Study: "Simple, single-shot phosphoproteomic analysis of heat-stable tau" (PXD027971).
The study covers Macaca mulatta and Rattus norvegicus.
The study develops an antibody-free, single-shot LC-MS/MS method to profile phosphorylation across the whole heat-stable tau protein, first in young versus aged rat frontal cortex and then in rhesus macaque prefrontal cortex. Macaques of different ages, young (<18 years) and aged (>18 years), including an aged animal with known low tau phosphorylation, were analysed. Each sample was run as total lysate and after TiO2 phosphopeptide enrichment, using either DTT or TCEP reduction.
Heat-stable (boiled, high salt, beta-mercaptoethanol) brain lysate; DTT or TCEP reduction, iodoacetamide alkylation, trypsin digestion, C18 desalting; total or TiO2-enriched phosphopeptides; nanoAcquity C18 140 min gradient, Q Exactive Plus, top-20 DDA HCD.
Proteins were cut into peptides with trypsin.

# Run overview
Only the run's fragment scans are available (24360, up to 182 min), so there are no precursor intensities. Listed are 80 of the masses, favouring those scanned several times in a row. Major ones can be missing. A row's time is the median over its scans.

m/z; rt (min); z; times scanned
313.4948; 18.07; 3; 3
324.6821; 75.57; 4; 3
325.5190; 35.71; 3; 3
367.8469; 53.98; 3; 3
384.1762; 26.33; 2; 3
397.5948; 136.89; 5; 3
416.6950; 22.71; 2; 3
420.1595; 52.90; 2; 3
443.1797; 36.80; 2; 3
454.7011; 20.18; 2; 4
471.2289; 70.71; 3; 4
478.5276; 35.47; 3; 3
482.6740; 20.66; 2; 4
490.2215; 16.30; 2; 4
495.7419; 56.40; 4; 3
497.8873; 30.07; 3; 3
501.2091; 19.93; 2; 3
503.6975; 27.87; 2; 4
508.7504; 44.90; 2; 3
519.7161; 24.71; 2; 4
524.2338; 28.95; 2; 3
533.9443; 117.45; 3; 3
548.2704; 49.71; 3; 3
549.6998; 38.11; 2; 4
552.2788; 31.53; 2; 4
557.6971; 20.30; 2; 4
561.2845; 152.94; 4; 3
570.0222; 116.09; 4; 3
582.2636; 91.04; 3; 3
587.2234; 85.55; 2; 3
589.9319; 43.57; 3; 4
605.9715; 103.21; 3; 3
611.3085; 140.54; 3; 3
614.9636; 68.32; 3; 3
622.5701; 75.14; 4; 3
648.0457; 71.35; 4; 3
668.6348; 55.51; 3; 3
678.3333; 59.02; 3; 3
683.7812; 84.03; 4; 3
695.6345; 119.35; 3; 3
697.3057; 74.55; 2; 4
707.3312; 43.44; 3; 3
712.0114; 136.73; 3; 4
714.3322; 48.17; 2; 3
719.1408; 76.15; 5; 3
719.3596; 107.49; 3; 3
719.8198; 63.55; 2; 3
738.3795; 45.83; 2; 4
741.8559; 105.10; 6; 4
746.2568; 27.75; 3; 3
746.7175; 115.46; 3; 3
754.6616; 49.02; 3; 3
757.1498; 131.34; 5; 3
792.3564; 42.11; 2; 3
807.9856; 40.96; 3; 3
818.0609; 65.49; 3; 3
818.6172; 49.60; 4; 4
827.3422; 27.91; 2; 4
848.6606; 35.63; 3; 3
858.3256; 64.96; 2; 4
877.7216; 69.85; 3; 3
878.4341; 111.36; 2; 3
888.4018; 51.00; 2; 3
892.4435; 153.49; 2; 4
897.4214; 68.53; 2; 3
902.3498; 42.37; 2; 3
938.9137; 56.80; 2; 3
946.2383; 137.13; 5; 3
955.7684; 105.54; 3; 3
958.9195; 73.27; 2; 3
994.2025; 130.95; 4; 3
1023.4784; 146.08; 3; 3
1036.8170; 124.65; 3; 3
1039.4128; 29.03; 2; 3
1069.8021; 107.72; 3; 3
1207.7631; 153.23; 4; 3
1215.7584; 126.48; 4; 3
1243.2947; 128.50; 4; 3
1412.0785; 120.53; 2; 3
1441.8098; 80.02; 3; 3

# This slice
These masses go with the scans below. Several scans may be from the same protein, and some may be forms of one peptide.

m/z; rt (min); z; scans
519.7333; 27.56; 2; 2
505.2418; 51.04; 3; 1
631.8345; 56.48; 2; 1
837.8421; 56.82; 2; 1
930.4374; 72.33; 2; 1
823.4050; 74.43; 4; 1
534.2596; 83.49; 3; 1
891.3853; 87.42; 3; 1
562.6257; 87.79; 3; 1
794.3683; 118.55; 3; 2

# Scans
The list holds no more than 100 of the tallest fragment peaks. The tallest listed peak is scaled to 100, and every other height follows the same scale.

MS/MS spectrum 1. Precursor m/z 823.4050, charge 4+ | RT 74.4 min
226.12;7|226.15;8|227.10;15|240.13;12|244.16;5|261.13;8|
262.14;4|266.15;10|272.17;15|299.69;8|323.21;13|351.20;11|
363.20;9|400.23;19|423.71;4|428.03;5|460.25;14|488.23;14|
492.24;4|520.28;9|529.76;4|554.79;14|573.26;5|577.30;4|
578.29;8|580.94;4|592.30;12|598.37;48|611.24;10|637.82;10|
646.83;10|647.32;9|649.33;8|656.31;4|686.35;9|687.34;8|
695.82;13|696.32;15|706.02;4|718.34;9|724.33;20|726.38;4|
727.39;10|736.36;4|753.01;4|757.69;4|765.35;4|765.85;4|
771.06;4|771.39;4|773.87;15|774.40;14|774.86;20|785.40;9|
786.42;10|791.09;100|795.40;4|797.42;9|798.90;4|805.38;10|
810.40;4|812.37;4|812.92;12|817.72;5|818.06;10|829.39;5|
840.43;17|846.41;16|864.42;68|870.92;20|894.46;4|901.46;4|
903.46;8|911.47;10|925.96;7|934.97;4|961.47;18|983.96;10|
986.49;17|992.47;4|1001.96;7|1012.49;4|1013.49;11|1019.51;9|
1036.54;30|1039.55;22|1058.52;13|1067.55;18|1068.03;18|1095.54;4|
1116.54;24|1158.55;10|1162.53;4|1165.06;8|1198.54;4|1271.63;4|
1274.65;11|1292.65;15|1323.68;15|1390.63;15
Ranking: {"KYGGSVGSQPPPPAPEPGPVPSS[Phospho]PSQEPPTKR picked at isotope +1": "90%"}
From: UBX domain-containing protein 1 (EGK_06104, A0A8J8XE86)
Ions assigned: 266.15 (internal PPA); 299.69 (y(5)^2+); 351.20 (internal PGPV); 363.20 (internal PPPA); 423.71 (b(9)-18^2+); 460.25 (internal PPPPA); 492.24 (internal PPAPE); 520.28 (y(9)^2+); 529.76 (b(11)^2+); 554.79 (y(10)-98^2+); 577.30 (internal PEPGPV); 578.29 (b(12)^2+); 580.94 (y(16)^3+); 598.37 (y(5)); 646.83 (y(12)-98^2+); 649.33 (b(7)); 656.31 (y(18)^3+); 695.82 (y(12)^2+); 696.32 (y(12)^2+ M+1); 718.34 (b(8)-18); 736.36 (b(8)); 846.41 (b(9)-18); 864.42 (b(9)); 870.92 (y(16)^2+); 934.97 (y(18)-98^2+); 961.47 (b(10)); 983.96 (y(18)^2+); 1039.55 (y(9)); 1058.52 (b(11)); 1067.55 (y(21)-98^2+); 1116.54 (y(21)^2+); 1165.06 (y(22)^2+); 1292.65 (y(12)-98); 1323.68 (b(14)); 1390.63 (y(12))

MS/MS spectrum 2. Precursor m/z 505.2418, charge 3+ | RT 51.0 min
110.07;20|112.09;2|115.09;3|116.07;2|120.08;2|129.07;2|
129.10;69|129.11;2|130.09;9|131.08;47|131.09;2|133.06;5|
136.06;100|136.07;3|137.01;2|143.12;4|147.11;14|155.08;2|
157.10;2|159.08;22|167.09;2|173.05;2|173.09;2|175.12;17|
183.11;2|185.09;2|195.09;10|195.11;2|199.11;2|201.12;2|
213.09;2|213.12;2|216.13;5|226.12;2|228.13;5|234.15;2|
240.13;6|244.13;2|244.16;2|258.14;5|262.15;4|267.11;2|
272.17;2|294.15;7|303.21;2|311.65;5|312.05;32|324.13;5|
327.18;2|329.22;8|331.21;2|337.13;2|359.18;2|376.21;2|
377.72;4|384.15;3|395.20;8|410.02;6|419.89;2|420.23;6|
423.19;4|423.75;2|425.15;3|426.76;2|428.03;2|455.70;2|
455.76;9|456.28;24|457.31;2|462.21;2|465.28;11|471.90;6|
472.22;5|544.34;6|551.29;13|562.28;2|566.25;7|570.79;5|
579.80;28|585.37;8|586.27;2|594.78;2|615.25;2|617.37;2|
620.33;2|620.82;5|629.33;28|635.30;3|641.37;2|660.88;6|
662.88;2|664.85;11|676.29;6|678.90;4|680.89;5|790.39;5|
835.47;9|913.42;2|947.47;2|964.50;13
Ranking: not identified

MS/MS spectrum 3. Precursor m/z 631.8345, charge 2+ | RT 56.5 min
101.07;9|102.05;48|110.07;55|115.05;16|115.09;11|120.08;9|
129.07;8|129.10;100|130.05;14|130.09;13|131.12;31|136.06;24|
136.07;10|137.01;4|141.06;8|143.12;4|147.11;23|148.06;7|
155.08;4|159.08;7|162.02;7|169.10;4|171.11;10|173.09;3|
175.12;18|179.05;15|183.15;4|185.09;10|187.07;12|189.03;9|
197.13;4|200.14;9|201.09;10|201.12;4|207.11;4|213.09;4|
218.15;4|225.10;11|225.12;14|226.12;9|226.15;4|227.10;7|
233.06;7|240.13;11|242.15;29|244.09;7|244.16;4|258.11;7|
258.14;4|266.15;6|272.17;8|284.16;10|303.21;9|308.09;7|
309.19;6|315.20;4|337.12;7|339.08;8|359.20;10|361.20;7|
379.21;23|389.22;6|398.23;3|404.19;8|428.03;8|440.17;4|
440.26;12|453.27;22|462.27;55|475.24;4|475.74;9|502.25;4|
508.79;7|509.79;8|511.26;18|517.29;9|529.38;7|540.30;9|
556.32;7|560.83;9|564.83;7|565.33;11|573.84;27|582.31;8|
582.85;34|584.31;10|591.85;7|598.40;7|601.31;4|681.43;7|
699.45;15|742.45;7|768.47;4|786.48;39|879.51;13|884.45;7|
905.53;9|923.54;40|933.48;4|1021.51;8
Ranking: {"LQHSTS[Phospho]ILRK": "85%", "LQHST[Phospho]SILRK": "10%"}
Localization is not certain.
From: IQ motif and Sec7 domain ArfGEF 1 (IQSEC1, A0A5F7ZE49)
Ions assigned under the best match: 101.07 (immonium Q); 110.07 (immonium H); 129.10 (y(1)-18); 130.09 (y(1)-17); 147.11 (y(1)); 225.12 (b(2)-17); 242.15 (b(2)); 303.21 (y(2)); 361.20 (b(3)-18); 379.21 (b(3)); 462.27 (y(8)-98^2+); 502.25 (y(8)-18^2+); 509.79 (b(9)-98^2+); 511.26 (y(8)^2+); 529.38 (y(4)); 582.85 (precursor-98^2+); 598.40 (y(5)-98); 699.45 (y(6)-98); 786.48 (y(7)-98); 884.45 (y(7)); 923.54 (y(8)-98); 1021.51 (y(8))

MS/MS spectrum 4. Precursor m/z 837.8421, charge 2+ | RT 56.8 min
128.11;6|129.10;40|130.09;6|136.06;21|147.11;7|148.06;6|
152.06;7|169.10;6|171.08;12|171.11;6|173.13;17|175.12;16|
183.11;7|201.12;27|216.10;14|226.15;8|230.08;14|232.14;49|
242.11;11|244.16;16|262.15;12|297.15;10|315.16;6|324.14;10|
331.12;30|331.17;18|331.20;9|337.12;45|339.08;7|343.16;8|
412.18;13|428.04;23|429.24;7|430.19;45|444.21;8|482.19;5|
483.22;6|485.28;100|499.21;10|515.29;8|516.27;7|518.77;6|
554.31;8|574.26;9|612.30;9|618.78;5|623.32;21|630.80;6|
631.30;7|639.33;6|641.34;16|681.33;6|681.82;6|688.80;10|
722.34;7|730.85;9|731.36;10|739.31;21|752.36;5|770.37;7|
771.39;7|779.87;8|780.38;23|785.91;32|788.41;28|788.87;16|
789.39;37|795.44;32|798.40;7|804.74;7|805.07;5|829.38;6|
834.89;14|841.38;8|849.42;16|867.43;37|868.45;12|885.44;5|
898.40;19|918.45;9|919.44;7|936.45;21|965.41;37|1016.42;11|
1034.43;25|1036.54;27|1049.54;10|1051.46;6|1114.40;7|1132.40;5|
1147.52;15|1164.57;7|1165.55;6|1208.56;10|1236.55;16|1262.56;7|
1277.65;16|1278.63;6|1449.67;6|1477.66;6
Ranking: {"VTNDIS[Phospho]PESS[Phospho]PGVGR": "95%"}
From: Pericentriolar material 1 (PCM1, F6SBZ1)
Ions assigned: 173.13 (a(2)); 175.12 (y(1)); 183.11 (b(2)-18); 201.12 (b(2)); 232.14 (y(2)); 297.15 (b(3)-18); 315.16 (b(3)); 331.12 (internal TND); 343.16 (internal NDI); 412.18 (b(4)-18); 430.19 (b(4)); 444.21 (internal TNDI); 485.28 (y(5)); 554.31 (y(6)-98); 574.26 (y(11)-98^2+); 612.30 (b(6)-98); 641.34 (y(7)-98); 688.80 (y(13)-98^2+); 739.31 (y(7)); 770.37 (y(8)-98); 867.43 (y(9)-98); 965.41 (y(9)); 1034.43 (y(10)-98); 1114.40 (y(10)-18); 1132.40 (y(10)); 1147.52 (y(11)-98)

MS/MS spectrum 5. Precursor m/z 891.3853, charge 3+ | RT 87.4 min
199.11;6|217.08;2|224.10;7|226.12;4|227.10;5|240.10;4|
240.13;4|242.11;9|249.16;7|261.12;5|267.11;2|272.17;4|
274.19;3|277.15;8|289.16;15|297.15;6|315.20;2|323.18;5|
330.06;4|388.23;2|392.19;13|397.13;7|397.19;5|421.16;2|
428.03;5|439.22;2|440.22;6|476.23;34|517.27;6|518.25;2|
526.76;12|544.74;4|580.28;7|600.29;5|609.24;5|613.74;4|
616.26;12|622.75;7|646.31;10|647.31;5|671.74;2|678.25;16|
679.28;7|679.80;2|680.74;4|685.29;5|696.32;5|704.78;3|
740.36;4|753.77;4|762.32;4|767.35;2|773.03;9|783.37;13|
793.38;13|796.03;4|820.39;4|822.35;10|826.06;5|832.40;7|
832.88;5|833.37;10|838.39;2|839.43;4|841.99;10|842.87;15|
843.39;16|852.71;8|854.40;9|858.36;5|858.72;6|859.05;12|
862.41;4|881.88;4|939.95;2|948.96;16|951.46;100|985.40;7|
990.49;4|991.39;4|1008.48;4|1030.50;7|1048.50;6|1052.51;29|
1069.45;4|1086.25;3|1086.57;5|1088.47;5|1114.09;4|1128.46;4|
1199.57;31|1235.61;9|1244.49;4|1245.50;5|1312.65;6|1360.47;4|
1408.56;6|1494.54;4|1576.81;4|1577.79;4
Ranking: {"TSS[Phospho]PRS[Phospho]PPSSSEIFTPAHEENVR": "50%", "T[Phospho]SSPRS[Phospho]PPSSSEIFTPAHEENVR": "20%", "TS[Phospho]SPRS[Phospho]PPSSSEIFTPAHEENVR": "15%", "anything else": "15%"}
Localization is not certain.
From: Protein FAM195B (EGK_09100, G7NHA3)
Ions assigned under the best match: 199.11 (internal TP); 217.08 (internal SE); 267.11 (internal HE); 274.19 (y(2)); 388.23 (y(3)); 392.19 (y(6)^2+); 421.16 (internal S[Phospho]PR); 476.23 (y(8)^2+); 517.27 (y(4)); 526.76 (y(9)^2+); 600.29 (y(10)^2+); 609.24 (b(5)); 646.31 (y(5)); 671.74 (b(12)-18^2+); 678.25 (b(6)-98); 680.74 (b(12)^2+); 783.37 (y(6)); 843.39 (y(15)-17^2+); 854.40 (y(7)); 858.72 (precursor-98^3+); 859.05 (precursor-98^3+ M+1); 939.95 (y(17)-18^2+); 948.96 (y(17)^2+); 951.46 (y(8)); 1052.51 (y(9)); 1199.57 (y(10)); 1312.65 (y(11)); 1360.47 (b(12))

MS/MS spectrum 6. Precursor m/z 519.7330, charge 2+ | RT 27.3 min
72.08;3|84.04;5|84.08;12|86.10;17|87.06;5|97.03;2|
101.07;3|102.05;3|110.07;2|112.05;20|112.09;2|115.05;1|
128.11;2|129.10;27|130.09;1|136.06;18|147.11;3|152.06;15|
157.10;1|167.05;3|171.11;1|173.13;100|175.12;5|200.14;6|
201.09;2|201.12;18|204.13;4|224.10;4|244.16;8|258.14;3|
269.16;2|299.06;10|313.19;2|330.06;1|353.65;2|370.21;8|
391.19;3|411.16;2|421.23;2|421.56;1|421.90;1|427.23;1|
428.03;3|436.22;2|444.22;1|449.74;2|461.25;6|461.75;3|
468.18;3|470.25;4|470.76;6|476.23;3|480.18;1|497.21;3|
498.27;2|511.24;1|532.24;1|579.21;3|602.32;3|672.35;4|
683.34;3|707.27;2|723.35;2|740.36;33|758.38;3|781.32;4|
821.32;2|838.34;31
Ranking: {"SLGGQQGS[Phospho]PK": "99%"}
From: IQ motif and Sec7 domain ArfGEF 1 (IQSEC1, A0A5F7ZE49)
Ions assigned: 84.04 (immonium Q-17); 84.08 (immonium K-17); 86.10 (immonium L/I); 87.06 (internal GG-28); 101.07 (immonium Q); 115.05 (internal GG); 129.10 (y(1)-18); 130.09 (y(1)-17); 147.11 (y(1)); 171.11 (internal LG); 173.13 (a(2)); 201.12 (b(2)); 244.16 (y(2)); 258.14 (b(3)); 313.19 (y(3)-98); 353.65 (y(6)-18^2+); 370.21 (y(4)-98); 411.16 (y(3)); 427.23 (y(9)-98^2+); 468.18 (y(4)); 498.27 (y(5)-98); 579.21 (y(5)-17); 683.34 (y(7)-98); 707.27 (y(6)-17); 740.36 (y(8)-98); 781.32 (y(7)); 821.32 (y(8)-17); 838.34 (y(8))

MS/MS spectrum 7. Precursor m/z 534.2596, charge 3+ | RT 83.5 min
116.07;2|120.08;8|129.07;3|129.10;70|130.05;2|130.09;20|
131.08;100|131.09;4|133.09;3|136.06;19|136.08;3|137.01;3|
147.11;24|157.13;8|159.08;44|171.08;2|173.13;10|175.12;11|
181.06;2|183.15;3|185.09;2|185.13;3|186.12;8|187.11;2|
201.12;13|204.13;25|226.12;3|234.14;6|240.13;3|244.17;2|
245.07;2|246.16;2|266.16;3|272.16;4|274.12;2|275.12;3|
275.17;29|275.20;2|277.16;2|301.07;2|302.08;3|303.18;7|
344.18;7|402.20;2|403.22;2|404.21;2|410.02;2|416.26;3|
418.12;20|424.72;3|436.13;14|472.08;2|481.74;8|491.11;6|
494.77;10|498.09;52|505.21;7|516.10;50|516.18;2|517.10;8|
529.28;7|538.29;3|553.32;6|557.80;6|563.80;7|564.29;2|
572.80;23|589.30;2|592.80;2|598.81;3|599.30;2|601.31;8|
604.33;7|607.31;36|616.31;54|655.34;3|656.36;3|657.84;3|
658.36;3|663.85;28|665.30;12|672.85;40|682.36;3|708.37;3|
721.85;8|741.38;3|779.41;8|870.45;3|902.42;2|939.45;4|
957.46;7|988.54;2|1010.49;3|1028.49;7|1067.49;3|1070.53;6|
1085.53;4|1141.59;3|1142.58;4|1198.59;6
Ranking: {"SALSS[Phospho]SLRDLSEAGK": "55%", "SALSSS[Phospho]LRDLSEAGK": "40%"}
Localization is not certain.
From: IQ motif and Sec7 domain ArfGEF 1 (IQSEC1, A0A5F7ZE49)
Ions assigned under the best match: 129.07 (internal AG); 129.10 (y(1)-18); 130.09 (y(1)-17); 131.08 (a(2)); 131.09 (y(1)-17 M+1); 147.11 (y(1)); 157.13 (internal AL-28); 159.08 (b(2)); 173.13 (internal LS-28); 185.13 (internal AL); 186.12 (y(2)-18); 187.11 (y(2)-17); 201.12 (internal LS); 204.13 (y(2)); 244.17 (a(3)); 272.16 (b(3)); 275.17 (y(3)); 404.21 (y(4)); 494.77 (y(9)^2+); 529.28 (y(10)-18^2+); 538.29 (y(10)^2+); 572.80 (y(11)-98^2+); 604.33 (y(6)); 616.31 (y(12)-98^2+); 665.30 (y(12)^2+); 672.85 (y(13)-98^2+); 708.37 (y(14)-98^2+); 721.85 (y(13)^2+); 988.54 (y(9))

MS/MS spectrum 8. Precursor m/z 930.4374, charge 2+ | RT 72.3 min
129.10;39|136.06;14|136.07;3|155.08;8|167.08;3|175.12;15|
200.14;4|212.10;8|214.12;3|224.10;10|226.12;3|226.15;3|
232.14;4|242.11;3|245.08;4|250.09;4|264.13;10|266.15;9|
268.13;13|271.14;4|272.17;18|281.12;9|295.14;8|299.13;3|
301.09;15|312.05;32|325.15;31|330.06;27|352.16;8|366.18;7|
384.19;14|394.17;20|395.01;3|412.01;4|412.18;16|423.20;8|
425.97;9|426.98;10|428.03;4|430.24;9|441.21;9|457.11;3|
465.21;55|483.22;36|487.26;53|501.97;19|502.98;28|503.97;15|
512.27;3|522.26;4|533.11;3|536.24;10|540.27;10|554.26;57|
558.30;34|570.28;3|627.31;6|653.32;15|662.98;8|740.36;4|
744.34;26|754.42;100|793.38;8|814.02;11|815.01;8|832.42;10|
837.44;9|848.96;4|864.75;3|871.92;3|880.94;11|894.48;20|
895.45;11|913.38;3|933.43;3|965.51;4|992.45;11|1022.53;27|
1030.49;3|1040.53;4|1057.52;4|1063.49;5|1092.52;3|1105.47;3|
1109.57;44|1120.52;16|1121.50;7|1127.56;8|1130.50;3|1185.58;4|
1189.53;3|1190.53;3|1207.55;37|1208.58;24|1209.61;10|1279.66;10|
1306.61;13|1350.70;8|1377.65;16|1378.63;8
Ranking: {"[Acetyl]-AGPGSAAVSGAGT[Phospho]PVAGPTGR": "99%"}
From: SNARE-associated protein Snapin (SNAPIN, F7HGD6)
Ions assigned: 155.08 (internal GP); 175.12 (y(1)); 212.10 (internal GPG); 224.10 (internal PGS-18); 226.12 (internal AGP); 232.14 (y(2)); 242.11 (internal PGS); 268.13 (b(3)); 299.13 (internal GPGS); 325.15 (b(4)); 384.19 (a(5)); 394.17 (b(5)-18); 412.18 (b(5)); 430.24 (y(4)); 465.21 (b(6)-18); 483.22 (b(6)); 487.26 (y(5)); 536.24 (b(7)-18); 554.26 (b(7)); 558.30 (y(6)); 653.32 (b(8)); 740.36 (b(9)); 754.42 (y(8)); 894.48 (y(10)-98); 965.51 (y(11)-98); 992.45 (y(10)); 1022.53 (y(12)-98); 1063.49 (y(11)); 1109.57 (y(13)-98); 1120.52 (y(12)); 1189.53 (y(13)-18); 1190.53 (y(13)-18 M+1); 1207.55 (y(13)); 1279.66 (y(15)-98); 1306.61 (y(14)); 1350.70 (y(16)-98); 1377.65 (y(15))

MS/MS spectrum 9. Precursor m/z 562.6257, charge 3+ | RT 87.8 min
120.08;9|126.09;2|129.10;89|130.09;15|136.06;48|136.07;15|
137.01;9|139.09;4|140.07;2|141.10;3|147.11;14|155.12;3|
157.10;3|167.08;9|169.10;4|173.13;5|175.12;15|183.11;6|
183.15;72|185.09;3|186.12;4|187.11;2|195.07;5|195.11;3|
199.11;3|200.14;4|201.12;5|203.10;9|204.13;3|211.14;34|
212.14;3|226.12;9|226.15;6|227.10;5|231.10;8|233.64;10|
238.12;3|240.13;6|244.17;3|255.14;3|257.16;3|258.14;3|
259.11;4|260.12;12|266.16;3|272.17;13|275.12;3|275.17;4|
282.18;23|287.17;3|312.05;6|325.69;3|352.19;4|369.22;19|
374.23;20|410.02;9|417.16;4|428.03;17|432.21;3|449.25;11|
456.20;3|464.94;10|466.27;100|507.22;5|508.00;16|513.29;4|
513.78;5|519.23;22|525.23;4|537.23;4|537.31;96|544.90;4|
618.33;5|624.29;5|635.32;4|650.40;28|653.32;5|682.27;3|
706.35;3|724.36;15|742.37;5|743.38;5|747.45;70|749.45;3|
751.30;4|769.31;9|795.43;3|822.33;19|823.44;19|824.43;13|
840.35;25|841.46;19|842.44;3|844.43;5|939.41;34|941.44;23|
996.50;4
Ranking: {"KASS[Phospho]LDSAVPIAPPPR": "90%", "KAS[Phospho]SLDSAVPIAPPPR": "10%"}
Localization is not certain.
From: E3 ubiquitin-protein ligase SH3RF1 (SH3RF1, F7GYZ5)
Ions assigned under the best match: 141.10 (internal AP-28); 169.10 (internal AP); 175.12 (y(1)); 183.11 (b(2)-17); 183.15 (internal PI-28); 195.11 (internal PP); 200.14 (b(2)); 211.14 (internal PI); 233.64 (y(4)^2+); 240.13 (internal SAV-18); 255.14 (y(2)-17); 258.14 (internal SAV); 272.17 (y(2)); 275.12 (b(5)-18^2+); 282.18 (internal PIA); 287.17 (b(3)); 352.19 (y(3)-17); 369.22 (y(3)); 374.23 (y(7)^2+); 449.25 (y(4)-17); 466.27 (y(4)); 537.31 (y(5)); 650.40 (y(6)); 742.37 (b(8)-98); 747.45 (y(7)); 751.30 (b(7)-18); 769.31 (b(7)); 822.33 (b(8)-18); 840.35 (b(8)); 939.41 (b(9))

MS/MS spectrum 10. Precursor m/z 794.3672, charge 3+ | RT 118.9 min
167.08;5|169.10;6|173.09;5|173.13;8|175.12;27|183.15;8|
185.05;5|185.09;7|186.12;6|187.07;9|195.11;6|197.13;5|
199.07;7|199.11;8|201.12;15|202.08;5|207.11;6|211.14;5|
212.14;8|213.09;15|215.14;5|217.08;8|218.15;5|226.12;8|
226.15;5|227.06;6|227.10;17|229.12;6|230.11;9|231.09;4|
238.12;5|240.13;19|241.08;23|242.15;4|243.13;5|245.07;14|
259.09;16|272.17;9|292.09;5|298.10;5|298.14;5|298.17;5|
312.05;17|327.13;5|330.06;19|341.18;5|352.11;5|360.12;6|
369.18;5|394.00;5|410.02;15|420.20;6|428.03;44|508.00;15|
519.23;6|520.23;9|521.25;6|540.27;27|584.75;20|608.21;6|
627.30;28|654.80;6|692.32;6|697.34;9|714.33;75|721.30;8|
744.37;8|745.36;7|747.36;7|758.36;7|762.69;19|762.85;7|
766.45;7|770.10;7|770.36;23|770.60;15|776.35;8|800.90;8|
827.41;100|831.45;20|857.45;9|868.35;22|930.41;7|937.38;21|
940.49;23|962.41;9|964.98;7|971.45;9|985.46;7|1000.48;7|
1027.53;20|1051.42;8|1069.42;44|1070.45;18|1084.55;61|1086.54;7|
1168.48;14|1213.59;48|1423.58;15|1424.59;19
Ranking: {"RSS[Phospho]AGSLESNVEGSIISSPHMR": "40%", "RS[Phospho]SAGSLESNVEGSIISSPHMR": "40%", "RSSAGS[Phospho]LESNVEGSIISSPHMR": "20%"}
Localization is not certain.
From: IQ motif and Sec7 domain ArfGEF 1 (IQSEC1, A0A5F7ZE49)
Ions assigned under the best match: 167.08 (internal SP-18); 173.13 (internal SL-28); 175.12 (y(1)); 185.09 (internal SP); 187.07 (internal EG); 199.07 (internal ES-18); 201.12 (internal SL); 202.08 (internal SN); 215.14 (internal LE-28); 217.08 (internal ES); 229.12 (internal VE); 243.13 (internal LE); 540.27 (y(4)); 584.75 (b(11)^2+); 608.21 (b(6)-18); 627.30 (y(5)); 714.33 (y(6)); 721.30 (b(14)^2+); 827.41 (y(7)); 868.35 (b(8)); 937.38 (b(9)-18); 940.49 (y(8)); 971.45 (b(10)-98); 1027.53 (y(9)); 1069.42 (b(10)); 1084.55 (y(10)); 1168.48 (b(11)); 1213.59 (y(11)); 1423.58 (b(14)-18); 1424.59 (b(14)-18 M+1)

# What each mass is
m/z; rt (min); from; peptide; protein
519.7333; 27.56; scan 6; SLGGQQGS[Phospho]PK; IQSEC1
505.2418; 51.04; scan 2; unknown; -
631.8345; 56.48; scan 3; LQHSTS[Phospho]ILRK (site uncertain); IQSEC1
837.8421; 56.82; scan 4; VTNDIS[Phospho]PESS[Phospho]PGVGR; PCM1
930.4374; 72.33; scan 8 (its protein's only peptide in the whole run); [Acetyl]-AGPGSAAVSGAGT[Phospho]PVAGPTGR; SNAPIN (rests on one peptide)
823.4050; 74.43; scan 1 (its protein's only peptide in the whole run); KYGGSVGSQPPPPAPEPGPVPSS[Phospho]PSQEPPTKR picked at isotope +1; UBX domain-containing protein 1 (A0A8J8XE86) (rests on one peptide)
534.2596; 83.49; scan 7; SALSS[Phospho]SLRDLSEAGK (site uncertain); IQSEC1
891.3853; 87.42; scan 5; TSS[Phospho]PRS[Phospho]PPSSSEIFTPAHEENVR (site uncertain); Protein FAM195B (G7NHA3)
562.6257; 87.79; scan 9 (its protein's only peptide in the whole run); KASS[Phospho]LDSAVPIAPPPR (site uncertain); SH3RF1 (rests on one peptide)
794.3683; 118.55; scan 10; RSS[Phospho]AGSLESNVEGSIISSPHMR (site uncertain); IQSEC1

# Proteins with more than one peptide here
- Scans 3, 6, 7 and 10: 4 peptides of IQ motif and Sec7 domain ArfGEF 1 (IQSEC1, A0A5F7ZE49). These scans cover residues 180-189, 506-515, 1016-1030 and 1034-1055 of its 1225 residues.